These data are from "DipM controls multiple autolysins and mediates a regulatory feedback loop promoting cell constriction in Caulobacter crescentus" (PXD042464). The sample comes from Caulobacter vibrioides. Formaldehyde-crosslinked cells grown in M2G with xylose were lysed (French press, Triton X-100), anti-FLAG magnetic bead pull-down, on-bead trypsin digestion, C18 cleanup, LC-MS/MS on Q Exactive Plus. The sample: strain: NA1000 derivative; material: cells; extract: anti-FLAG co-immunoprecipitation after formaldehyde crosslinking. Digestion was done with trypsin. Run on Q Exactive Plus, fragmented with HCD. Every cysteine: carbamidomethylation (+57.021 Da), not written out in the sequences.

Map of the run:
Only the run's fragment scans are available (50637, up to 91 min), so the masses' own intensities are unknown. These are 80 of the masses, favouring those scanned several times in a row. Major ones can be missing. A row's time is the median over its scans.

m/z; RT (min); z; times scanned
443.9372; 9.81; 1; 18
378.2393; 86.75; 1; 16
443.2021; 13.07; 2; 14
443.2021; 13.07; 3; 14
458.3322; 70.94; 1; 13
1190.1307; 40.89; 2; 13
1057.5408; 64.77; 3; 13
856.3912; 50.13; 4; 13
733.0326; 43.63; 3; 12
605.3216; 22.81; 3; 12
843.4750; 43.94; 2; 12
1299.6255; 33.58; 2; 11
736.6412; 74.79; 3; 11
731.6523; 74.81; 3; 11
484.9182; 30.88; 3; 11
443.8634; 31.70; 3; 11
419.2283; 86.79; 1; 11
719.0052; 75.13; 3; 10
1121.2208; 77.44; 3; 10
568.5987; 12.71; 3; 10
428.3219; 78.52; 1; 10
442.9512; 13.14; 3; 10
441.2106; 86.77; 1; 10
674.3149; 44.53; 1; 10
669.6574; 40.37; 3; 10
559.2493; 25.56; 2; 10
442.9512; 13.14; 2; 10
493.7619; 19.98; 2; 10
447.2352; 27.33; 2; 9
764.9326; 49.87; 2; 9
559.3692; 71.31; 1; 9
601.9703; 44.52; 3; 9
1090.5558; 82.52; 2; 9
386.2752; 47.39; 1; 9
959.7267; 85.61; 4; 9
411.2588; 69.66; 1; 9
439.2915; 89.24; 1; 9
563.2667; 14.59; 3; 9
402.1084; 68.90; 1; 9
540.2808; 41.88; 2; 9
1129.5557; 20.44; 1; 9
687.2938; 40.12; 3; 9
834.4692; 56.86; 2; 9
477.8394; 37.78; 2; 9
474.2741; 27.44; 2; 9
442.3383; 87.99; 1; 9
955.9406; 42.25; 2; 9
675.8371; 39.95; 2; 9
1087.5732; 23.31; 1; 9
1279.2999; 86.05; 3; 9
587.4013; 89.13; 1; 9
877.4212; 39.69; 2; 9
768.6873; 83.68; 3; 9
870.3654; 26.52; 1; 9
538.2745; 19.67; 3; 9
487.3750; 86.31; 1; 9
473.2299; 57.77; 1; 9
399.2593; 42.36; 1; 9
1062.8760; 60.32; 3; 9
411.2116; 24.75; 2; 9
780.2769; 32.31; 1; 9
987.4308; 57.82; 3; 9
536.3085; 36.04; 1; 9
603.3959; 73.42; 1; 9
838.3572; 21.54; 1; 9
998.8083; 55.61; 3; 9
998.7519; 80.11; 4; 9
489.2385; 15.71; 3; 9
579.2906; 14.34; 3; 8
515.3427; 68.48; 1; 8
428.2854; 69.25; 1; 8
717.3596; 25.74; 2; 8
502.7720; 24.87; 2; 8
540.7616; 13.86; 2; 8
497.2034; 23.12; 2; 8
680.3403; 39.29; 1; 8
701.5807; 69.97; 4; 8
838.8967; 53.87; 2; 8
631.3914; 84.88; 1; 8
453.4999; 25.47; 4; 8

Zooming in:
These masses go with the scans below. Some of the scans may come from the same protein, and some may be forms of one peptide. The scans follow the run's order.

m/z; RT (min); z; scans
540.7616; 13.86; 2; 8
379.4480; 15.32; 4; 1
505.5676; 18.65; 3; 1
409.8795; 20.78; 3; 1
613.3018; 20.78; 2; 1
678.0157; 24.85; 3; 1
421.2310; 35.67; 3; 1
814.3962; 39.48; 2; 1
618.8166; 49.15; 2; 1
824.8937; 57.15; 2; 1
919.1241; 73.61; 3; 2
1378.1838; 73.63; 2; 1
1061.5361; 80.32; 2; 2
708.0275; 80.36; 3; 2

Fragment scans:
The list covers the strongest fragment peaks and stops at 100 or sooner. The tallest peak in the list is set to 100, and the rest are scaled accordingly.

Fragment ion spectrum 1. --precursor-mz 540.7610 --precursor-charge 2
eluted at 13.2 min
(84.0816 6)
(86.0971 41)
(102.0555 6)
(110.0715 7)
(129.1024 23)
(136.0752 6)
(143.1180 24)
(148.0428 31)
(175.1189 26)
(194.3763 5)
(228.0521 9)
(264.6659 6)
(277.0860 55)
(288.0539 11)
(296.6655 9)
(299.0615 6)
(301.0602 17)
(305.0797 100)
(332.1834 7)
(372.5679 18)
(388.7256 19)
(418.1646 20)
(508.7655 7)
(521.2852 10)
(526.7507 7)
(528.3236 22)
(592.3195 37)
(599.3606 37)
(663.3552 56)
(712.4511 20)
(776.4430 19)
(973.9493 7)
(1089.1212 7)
Fragment assignments: no assignments
ID: not identified

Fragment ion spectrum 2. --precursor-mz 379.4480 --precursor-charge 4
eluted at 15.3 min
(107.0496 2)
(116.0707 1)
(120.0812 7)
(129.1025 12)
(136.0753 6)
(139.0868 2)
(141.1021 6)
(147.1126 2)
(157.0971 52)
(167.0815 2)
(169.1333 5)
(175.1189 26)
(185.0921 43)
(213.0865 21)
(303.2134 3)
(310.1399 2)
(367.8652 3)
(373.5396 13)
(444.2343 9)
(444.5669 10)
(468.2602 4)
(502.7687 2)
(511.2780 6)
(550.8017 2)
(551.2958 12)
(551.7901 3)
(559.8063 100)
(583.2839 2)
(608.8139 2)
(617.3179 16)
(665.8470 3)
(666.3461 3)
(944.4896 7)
Fragment assignments: F immonium = 120.0812; a2 = 157.0971; b2-H2O = 167.0815; y1 = 175.1189; b2 = 185.0921; internal PD = 213.0865; y2 = 303.2134; internal PPD = 310.1399; y9 3+ = 373.5396; y11 3+ = 444.2343; y11 3+ isotope = 444.5669; y8-NH3 2+ = 502.7687; y8 2+ = 511.2780; y9-H2O 2+ = 550.8017; y9-NH3 2+ = 551.2958; y9 2+ = 559.8063; y10 2+ = 617.3179; y11 2+ = 665.8470; y11 2+ isotope = 666.3461
ID: SPPDPVRDNSFKR
Certainty: secure, 99%
Other contenders: none close
Source protein: RNA polymerase EcfG family sigma factor sigT (sigT, A0A0H3CDS0)

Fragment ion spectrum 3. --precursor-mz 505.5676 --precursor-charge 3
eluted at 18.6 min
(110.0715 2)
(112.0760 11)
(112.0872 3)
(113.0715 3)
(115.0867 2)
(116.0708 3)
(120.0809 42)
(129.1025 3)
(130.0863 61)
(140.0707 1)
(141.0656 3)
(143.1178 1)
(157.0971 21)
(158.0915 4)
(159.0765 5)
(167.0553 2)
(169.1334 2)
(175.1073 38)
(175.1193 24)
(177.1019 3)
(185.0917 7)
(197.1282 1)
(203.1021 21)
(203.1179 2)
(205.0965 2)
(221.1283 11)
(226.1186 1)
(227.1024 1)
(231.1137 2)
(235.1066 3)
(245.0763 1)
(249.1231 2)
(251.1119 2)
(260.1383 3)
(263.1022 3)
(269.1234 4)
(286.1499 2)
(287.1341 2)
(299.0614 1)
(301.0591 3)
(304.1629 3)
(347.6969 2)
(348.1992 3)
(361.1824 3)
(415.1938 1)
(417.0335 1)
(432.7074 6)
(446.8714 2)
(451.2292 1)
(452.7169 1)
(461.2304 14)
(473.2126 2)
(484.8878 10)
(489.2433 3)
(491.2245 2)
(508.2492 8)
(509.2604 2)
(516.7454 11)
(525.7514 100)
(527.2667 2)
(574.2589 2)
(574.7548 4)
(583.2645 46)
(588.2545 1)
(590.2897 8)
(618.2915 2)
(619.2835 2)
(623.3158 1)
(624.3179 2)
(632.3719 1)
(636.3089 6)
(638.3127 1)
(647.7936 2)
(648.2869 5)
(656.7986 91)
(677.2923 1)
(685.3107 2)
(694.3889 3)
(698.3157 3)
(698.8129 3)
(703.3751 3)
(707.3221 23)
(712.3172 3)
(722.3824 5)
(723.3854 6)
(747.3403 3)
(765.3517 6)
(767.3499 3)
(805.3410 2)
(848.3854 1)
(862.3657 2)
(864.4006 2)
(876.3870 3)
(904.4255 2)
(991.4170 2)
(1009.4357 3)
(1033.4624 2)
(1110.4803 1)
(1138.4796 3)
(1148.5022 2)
Fragment assignments: R-NH3 immonium = 112.0872; F immonium = 120.0809; y1-NH3 = 158.0915; a2 = 175.1073; y1 = 175.1193; internal GF-CO = 177.1019; b2-H2O = 185.0917; b2 = 203.1021; internal GF = 205.0965; internal TF-CO = 221.1283; y3 2+ = 226.1186; internal TF-H2O = 231.1137; internal FD-CO = 235.1066; internal DE = 245.0763; internal TF = 249.1231; internal FD = 263.1022; y2-H2O = 286.1499; y2-NH3 = 287.1341; y2 = 304.1629; internal ERE = 415.1938; y3 = 451.2292; y7-NH3 2+ = 452.7169; y7 2+ = 461.2304; y4-NH3 = 491.2245; y4 = 508.2492; y8-H2O 2+ = 516.7454; y8 2+ = 525.7514; y9-H2O 2+ = 574.2589; y9-NH3 2+ = 574.7548; y9 2+ = 583.2645; y5-NH3 = 619.2835; y5 = 636.3089; y10-H2O 2+ = 647.7936; y10-NH3 2+ = 648.2869; y10 2+ = 656.7986; y11-H2O 2+ = 698.3157; y11-NH3 2+ = 698.8129; y11 2+ = 707.3221; y6-H2O = 747.3403; y6 = 765.3517; y7-NH3 = 904.4255; y8-NH3 = 1033.4624; y9-NH3 = 1148.5022
ID: TTFDEREQGFER
Certainty: secure, 99%
Other contenders: none close
Source protein: DUF1476 domain-containing protein (CCNA_02575, A0A0H3CAW0)

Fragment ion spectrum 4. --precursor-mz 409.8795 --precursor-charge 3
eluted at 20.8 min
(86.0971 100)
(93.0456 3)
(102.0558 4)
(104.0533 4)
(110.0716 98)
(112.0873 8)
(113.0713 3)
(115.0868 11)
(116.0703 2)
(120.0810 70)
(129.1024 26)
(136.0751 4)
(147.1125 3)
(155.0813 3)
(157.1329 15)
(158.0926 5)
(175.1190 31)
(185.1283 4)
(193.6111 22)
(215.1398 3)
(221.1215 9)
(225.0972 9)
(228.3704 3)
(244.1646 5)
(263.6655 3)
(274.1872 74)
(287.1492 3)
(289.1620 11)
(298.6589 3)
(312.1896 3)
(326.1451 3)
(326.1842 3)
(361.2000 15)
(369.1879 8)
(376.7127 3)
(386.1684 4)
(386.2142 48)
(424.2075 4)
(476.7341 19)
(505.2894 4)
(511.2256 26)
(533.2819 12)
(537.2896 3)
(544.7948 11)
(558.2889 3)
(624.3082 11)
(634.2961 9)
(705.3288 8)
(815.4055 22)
Fragment assignments: L/I immonium = 86.0971; H immonium = 110.0716; R-NH3 immonium = 112.0873; F immonium = 120.0810; internal PG = 155.0813; internal IA-CO = 157.1329; y1-NH3 = 158.0926; y1 = 175.1190; internal IA = 185.1283; y4 2+ = 193.6111; b2 = 225.0972; y3 = 289.1620; b3 = 326.1451; y4-NH3 = 369.1879; y4 = 386.2142; b5 = 511.2256; y5 = 533.2819; b6 = 624.3082
ID: SHTGQIAFPGGR
Certainty: secure, 99%
Other contenders: none close
Source protein: CoA pyrophosphatase (CCNA_00412, A0A0H3C5T9)

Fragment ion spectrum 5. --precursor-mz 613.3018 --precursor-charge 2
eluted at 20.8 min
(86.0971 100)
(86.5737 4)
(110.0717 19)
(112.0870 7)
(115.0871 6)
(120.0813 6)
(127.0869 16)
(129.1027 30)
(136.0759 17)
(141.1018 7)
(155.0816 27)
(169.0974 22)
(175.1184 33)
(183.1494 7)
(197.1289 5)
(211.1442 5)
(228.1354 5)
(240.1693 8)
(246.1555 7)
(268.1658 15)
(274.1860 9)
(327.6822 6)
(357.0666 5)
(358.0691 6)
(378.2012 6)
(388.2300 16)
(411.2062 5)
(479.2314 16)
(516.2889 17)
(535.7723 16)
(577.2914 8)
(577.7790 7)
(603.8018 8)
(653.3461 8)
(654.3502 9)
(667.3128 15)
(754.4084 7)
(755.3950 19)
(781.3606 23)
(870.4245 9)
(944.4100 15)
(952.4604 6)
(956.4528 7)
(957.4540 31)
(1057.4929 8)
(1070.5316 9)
Fragment assignments: L/I immonium = 86.0971; R-NH3 immonium = 112.0870; Y immonium = 136.0759; a2 = 141.1018; b2 = 169.0974; y1 = 175.1184; y11 2+ = 577.7790; y7 = 667.3128; y8 = 781.3606; y9 = 944.4100; y10 = 1057.4929
ID: APLYNGASYGGR
Certainty: secure, 99%
Other contenders: none close
Source protein: Translation initiation factor IF-2 (CCNA_02719, A0A0H3CBA9)

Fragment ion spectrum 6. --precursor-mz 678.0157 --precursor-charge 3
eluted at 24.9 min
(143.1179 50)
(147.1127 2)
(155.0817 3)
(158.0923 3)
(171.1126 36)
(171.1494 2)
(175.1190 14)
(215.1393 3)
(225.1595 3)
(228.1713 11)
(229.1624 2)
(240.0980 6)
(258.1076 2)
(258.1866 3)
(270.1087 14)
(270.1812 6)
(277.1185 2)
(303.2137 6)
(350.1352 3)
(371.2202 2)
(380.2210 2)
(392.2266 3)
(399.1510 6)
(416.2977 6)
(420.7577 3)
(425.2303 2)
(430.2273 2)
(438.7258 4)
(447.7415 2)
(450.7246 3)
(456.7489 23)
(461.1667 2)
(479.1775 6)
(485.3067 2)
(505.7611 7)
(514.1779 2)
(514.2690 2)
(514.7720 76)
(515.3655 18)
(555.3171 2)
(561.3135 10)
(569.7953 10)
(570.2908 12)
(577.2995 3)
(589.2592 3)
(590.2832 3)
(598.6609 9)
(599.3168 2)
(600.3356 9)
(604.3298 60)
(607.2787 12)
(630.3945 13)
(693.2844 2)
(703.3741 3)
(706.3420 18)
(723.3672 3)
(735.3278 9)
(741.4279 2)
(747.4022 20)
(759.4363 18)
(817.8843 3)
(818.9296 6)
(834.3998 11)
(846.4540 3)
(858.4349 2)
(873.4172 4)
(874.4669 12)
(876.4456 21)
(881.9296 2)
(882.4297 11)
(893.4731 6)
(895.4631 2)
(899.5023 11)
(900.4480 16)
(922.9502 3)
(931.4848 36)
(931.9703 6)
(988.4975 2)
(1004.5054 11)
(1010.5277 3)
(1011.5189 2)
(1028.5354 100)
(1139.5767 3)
Fragment assignments: a2 = 143.1179; y1 = 147.1127; internal PG = 155.0817; b2 = 171.1126; internal VK = 228.1713; internal EQ-H2O = 240.0980; internal EQ = 258.1076; y4 2+ = 258.1866; internal PGD = 270.1087; b3 = 270.1812; internal FE = 277.1185; y2 = 303.2137; internal SDF = 350.1352; y6-H2O 2+ = 371.2202; y6 2+ = 380.2210; internal PGDE = 399.1510; y3 = 416.2977; internal VKSD = 430.2273; b8 2+ = 438.7258; internal SDFE = 479.1775; b5 = 485.3067; y9-H2O 2+ = 505.7611; internal PGDED = 514.1779; y9 2+ = 514.7720; y4 = 515.3655; y10-H2O 2+ = 569.7953; y10-NH3 2+ = 570.2908; b6 = 600.3356; y5 = 630.3945; y6-H2O = 741.4279; b7 = 747.4022; y6 = 759.4363; y14 2+ = 817.8843; b8-H2O = 858.4349; y15-NH3 2+ = 873.4172; y7 = 874.4669; b8 = 876.4456; y15 2+ = 881.9296; y16-NH3 2+ = 922.9502; y8 = 931.4848; b9 = 1004.5054; y9-H2O = 1010.5277; y9-NH3 = 1011.5189; y9 = 1028.5354; y10-NH3 = 1139.5767
ID: AVVKSDFEQPGDEDVLRK
Certainty: secure, 99%
Other contenders: none close
Source protein: DUF1476 domain-containing protein (CCNA_02575, A0A0H3CAW0)

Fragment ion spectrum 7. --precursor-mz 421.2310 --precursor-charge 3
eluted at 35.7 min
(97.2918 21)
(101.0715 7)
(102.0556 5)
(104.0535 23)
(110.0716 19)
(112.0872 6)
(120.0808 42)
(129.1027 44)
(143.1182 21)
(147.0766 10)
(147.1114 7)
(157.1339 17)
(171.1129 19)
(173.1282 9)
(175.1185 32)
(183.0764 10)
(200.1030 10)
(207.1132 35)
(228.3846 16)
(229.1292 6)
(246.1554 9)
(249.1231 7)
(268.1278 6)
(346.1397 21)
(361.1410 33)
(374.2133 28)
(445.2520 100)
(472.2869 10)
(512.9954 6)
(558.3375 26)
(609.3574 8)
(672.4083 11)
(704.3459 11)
Fragment assignments: Q immonium = 101.0715; E immonium = 102.0556; M immonium = 104.0535; R-NH3 immonium = 112.0872; y1 = 175.1185; y2-NH3 = 229.1292; y2 = 246.1554; y3 = 374.2133; y4 = 445.2520; y5 = 558.3375; b6 = 704.3459
ID: MKMAELLAQAR
Certainty: secure, 98%
Other contenders: none close
Source protein: DUF1476 domain-containing protein (CCNA_02575, A0A0H3CAW0)

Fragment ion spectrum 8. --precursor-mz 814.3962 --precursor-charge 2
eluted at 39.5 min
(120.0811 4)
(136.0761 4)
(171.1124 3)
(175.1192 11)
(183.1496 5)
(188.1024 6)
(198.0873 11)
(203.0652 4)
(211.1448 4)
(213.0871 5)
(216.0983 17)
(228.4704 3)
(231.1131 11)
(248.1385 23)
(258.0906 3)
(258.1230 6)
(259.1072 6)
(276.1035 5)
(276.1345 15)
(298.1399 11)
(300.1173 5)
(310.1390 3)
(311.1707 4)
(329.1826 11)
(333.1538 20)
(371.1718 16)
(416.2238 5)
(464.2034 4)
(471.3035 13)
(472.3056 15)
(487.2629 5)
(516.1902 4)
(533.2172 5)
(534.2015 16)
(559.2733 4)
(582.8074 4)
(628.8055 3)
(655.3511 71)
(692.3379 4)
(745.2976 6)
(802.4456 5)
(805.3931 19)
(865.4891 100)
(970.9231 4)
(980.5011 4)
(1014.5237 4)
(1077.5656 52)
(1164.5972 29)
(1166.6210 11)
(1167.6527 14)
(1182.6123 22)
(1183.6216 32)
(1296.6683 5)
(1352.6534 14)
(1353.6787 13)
Fragment assignments: F immonium = 120.0811; y1 = 175.1192; internal PI-CO = 183.1496; internal PI = 211.1448; internal PD = 213.0871; a2 = 248.1385; b2-H2O = 258.1230; b2-NH3 = 259.1072; b2 = 276.1345; internal SPD = 300.1173; internal PDP = 310.1390; b3 = 333.1538; y4 = 416.2238; b4 = 464.2034; y5 = 487.2629; b5-H2O = 533.2172; b5-NH3 = 534.2015; y12 2+ = 582.8074; y7 = 655.3511; b7-H2O = 745.2976; p-H2O 2+ = 805.3931; y9 = 865.4891; y10 = 980.5011; y11 = 1077.5656; y12 = 1164.5972; y14 = 1352.6534
ID: QFGMSPDPIPAAGPSR
Certainty: secure, 99%
Other contenders: none close
Source protein: Translation initiation factor IF-2 (CCNA_02719, A0A0H3CBA9)

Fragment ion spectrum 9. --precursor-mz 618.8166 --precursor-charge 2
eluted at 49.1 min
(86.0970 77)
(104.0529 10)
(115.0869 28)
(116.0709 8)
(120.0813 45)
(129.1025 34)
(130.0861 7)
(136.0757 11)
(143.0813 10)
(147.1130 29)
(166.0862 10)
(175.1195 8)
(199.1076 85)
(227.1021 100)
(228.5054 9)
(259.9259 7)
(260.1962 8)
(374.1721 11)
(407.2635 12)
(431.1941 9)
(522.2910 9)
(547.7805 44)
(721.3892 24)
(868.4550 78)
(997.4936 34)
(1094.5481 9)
Fragment assignments: L/I immonium = 86.0970; a2 = 115.0869; F immonium = 120.0813; y1-H2O = 129.1025; y1-NH3 = 130.0861; b2 = 143.0813; y1 = 147.1130; internal PE-CO = 199.1076; internal PE = 227.1021; y2 = 260.1962; internal PEF = 374.1721; y3 = 407.2635; internal PEFG = 431.1941; y4 = 522.2910; y10 2+ = 547.7805; y7 = 721.3892; y8 = 868.4550; y9 = 997.4936; y10 = 1094.5481
ID: AAPEFGAADFLK
Certainty: secure, 99%
Other contenders: none close
Source protein: Biotin synthesis protein bioC (bioC, A0A0H3C6I4)

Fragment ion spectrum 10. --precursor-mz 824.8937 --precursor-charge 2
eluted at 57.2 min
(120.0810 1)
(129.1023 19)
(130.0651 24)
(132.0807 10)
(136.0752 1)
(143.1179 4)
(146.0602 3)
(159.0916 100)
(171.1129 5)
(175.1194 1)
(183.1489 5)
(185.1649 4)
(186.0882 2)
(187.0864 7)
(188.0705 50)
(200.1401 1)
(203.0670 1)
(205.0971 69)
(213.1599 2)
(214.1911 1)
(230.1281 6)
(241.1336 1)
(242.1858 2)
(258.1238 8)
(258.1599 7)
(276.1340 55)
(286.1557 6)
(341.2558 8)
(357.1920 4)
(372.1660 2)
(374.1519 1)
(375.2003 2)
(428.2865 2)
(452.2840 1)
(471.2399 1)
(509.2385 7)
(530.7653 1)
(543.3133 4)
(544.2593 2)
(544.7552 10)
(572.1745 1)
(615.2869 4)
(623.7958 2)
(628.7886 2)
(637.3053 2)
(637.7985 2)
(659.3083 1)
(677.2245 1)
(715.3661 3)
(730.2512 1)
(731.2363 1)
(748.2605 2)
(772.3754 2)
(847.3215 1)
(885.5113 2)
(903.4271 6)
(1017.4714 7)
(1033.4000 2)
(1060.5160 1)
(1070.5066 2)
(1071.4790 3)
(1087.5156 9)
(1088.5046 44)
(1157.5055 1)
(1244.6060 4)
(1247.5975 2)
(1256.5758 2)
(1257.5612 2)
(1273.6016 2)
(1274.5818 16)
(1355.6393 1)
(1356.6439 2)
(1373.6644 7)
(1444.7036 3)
Fragment assignments: no assignments
ID: no peptide assigned

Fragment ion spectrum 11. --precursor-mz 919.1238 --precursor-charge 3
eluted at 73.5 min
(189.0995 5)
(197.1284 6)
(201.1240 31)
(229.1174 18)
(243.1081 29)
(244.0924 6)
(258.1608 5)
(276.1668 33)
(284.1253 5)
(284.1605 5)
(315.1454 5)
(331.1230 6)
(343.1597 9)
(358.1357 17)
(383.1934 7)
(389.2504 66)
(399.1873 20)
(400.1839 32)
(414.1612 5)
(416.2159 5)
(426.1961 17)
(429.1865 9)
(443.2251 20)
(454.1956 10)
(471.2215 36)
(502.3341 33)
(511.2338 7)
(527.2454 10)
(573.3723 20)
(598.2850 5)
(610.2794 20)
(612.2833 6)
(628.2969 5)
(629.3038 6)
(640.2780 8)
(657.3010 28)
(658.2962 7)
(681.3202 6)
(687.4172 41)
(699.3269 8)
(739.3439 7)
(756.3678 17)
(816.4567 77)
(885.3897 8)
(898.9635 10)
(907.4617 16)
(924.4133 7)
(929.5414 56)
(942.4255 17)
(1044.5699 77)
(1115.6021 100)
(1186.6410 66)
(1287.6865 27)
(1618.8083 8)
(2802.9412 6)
Fragment assignments: internal PV = 197.1284; a2 = 201.1240; b2 = 229.1174; internal NGA = 243.1081; internal DQ = 244.0924; y2-H2O = 258.1608; y2 = 276.1668; internal DAP = 284.1253; internal PVS = 284.1605; internal GAW = 315.1454; internal SDQ = 331.1230; b3 = 343.1597; internal VDAP = 383.1934; y3 = 389.2504; internal PVSD = 399.1873; b4 = 400.1839; internal NGAW = 429.1865; a5 = 443.2251; b5-NH3 = 454.1956; b5 = 471.2215; y4 = 502.3341; internal PVSDQ = 527.2454; y5 = 573.3723; internal PVSDQT = 628.2969; a6 = 629.3038; b6-NH3 = 640.2780; b6 = 657.3010; y6 = 687.4172; b7-NH3 = 739.3439; b7 = 756.3678; y7 = 816.4567; y17-NH3 2+ = 898.9635; y17 2+ = 907.4617; b9-H2O = 924.4133; y8 = 929.5414; b9 = 942.4255; y9 = 1044.5699; y10 = 1115.6021; y11 = 1186.6410; y12 = 1287.6865
ID: DINGAWVDAPVSDQTAADIENAILTR
Certainty: secure, 99%
Other contenders: none close
Source protein: DUF3576 domain-containing protein (CCNA_03864, A0A0H3CEJ8)

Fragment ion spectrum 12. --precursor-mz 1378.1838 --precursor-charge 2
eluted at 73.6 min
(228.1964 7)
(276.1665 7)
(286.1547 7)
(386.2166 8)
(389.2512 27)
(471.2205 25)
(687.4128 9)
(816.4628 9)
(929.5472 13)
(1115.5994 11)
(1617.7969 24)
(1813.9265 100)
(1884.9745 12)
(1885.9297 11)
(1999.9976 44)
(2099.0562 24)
Same neutral mass as scan 11, in a different charge state and at about the same time. Shared peaks include that scan's b5, y2, y3, y6, y7, y8 and y10.
Fragment assignments: y2 = 276.1665; internal WV = 286.1547; y3 = 389.2512; b5 = 471.2205; y6 = 687.4128; y7 = 816.4628; y8 = 929.5472; y10 = 1115.5994; y15 = 1617.7969; y17 = 1813.9265; y18 = 1884.9745; y19 = 1999.9976; y20 = 2099.0562
ID: DINGAWVDAPVSDQTAADIENAILTR
Certainty: probable, 90%
Other contenders: none close
Source protein: DUF3576 domain-containing protein (CCNA_03864, A0A0H3CEJ8)

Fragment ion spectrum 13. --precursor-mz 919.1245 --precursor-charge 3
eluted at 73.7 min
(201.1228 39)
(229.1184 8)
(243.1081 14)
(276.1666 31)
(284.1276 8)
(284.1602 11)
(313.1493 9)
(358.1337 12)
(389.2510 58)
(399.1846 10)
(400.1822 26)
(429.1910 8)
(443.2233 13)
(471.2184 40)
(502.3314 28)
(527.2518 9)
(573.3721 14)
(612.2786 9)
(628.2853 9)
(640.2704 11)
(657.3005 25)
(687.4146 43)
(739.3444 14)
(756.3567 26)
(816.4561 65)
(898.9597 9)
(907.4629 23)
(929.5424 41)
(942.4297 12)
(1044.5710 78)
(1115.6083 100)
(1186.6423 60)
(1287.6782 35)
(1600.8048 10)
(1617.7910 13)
The same neutral mass as scan 12, at another charge and at about the same time. Shared peaks include scan 12's b5, y2, y3, y6, y7, y8, y10 and y15.
Fragment assignments: a2 = 201.1228; b2 = 229.1184; internal NGA = 243.1081; y2 = 276.1666; internal PVS = 284.1602; y3 = 389.2510; internal PVSD = 399.1846; b4 = 400.1822; internal NGAW = 429.1910; a5 = 443.2233; b5 = 471.2184; y4 = 502.3314; y5 = 573.3721; b6-NH3 = 640.2704; b6 = 657.3005; y6 = 687.4146; b7-NH3 = 739.3444; y7 = 816.4561; y17-NH3 2+ = 898.9597; y17 2+ = 907.4629; y8 = 929.5424; b9 = 942.4297; y9 = 1044.5710; y10 = 1115.6083; y11 = 1186.6423; y12 = 1287.6782; y15 = 1617.7910
ID: DINGAWVDAPVSDQTAADIENAILTR
Certainty: secure, 99%
Other contenders: none close
Source protein: DUF3576 domain-containing protein (CCNA_03864, A0A0H3CEJ8)

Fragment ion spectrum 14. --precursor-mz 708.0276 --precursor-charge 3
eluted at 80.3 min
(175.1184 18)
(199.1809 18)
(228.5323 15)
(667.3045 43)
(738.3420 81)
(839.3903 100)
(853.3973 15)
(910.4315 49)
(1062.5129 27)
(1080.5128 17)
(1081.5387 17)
Fragment assignments: y1 = 175.1184; a2 = 199.1809; y5 = 667.3045; y6 = 738.3420; y7 = 839.3903; y8 = 910.4315; y10-H2O = 1062.5129; b11-H2O = 1081.5387
ID: LLGEWAAGLMGLATAEEYAR
Certainty: probable, 90%
Other contenders: none close
Source protein: DUF1476 domain-containing protein (CCNA_02575, A0A0H3CAW0)

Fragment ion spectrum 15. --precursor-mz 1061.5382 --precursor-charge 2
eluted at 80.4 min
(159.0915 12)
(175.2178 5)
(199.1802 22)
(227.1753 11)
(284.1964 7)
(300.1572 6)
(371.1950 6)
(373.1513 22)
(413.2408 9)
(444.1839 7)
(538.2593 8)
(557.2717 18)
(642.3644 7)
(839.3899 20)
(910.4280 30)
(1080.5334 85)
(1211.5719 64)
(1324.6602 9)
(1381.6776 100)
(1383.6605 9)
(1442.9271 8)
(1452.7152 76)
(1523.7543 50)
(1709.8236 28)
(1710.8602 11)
Fragment assignments: W immonium = 159.0915; a2 = 199.1802; b2 = 227.1753; b3 = 284.1964; internal LGE = 300.1572; internal GEW = 373.1513; b4 = 413.2408; y4 = 538.2593; y7 = 839.3899; y8 = 910.4280; y10 = 1080.5334; y11 = 1211.5719; y12 = 1324.6602; y13 = 1381.6776; y14 = 1452.7152; y15 = 1523.7543; y16 = 1709.8236
ID: LLGEWAAGLMGLATAEEYAR
Certainty: secure, 99%
Other contenders: none close
Source protein: DUF1476 domain-containing protein (CCNA_02575, A0A0H3CAW0)

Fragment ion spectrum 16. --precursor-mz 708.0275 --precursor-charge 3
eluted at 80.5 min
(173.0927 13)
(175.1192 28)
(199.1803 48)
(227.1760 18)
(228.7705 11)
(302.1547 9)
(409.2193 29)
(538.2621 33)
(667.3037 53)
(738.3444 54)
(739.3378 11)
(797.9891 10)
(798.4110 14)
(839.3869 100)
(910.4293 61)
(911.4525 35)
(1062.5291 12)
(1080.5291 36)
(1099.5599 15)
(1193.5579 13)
Same precursor as scan 14 and at about the same time. The peaks in common include scan 14's y1, y5, y6, y7 and y8.
Fragment assignments: internal AT = 173.0927; y1 = 175.1192; a2 = 199.1803; b2 = 227.1760; internal GLM = 302.1547; y3 = 409.2193; y4 = 538.2621; y5 = 667.3037; y6 = 738.3444; b8 = 798.4110; y7 = 839.3869; y8 = 910.4293; y10-H2O = 1062.5291; y10 = 1080.5291; b11 = 1099.5599; y11-H2O = 1193.5579
ID: LLGEWAAGLMGLATAEEYAR
Certainty: secure, 99%
Other contenders: none close
Source protein: DUF1476 domain-containing protein (CCNA_02575, A0A0H3CAW0)

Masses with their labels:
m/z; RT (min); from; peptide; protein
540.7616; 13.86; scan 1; unlabelled; -
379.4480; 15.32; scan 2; SPPDPVRDNSFKR; sigT
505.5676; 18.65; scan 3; TTFDEREQGFER; DUF1476 domain-containing protein (A0A0H3CAW0)
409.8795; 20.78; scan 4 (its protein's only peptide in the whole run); SHTGQIAFPGGR; CoA pyrophosphatase (A0A0H3C5T9) (rests on one peptide)
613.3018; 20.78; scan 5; APLYNGASYGGR; Translation initiation factor IF-2 (A0A0H3CBA9)
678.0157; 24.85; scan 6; AVVKSDFEQPGDEDVLRK; DUF1476 domain-containing protein (A0A0H3CAW0)
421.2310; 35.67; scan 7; MKMAELLAQAR; DUF1476 domain-containing protein (A0A0H3CAW0)
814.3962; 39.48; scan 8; QFGMSPDPIPAAGPSR; Translation initiation factor IF-2 (A0A0H3CBA9)
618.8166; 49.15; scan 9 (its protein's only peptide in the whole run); AAPEFGAADFLK; bioC (rests on one peptide)
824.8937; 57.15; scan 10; unlabelled; -
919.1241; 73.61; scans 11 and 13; DINGAWVDAPVSDQTAADIENAILTR; DUF3576 domain-containing protein (A0A0H3CEJ8)
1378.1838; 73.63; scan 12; DINGAWVDAPVSDQTAADIENAILTR; DUF3576 domain-containing protein (A0A0H3CEJ8)
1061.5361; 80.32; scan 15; LLGEWAAGLMGLATAEEYAR; DUF1476 domain-containing protein (A0A0H3CAW0)
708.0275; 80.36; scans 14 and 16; LLGEWAAGLMGLATAEEYAR; DUF1476 domain-containing protein (A0A0H3CAW0)

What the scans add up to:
- Scans 3, 6, 7, 14, 15 and 16: 4 peptides of DUF1476 domain-containing protein (CCNA_02575, A0A0H3CAW0). These scans cover residues 2-13, 32-69 and 88-98 of its 104 residues.
- Scans 5 and 8: 2 peptides of Translation initiation factor IF-2 (CCNA_02719, A0A0H3CBA9). These scans cover residues 41-52 and 153-168 of its 204 residues.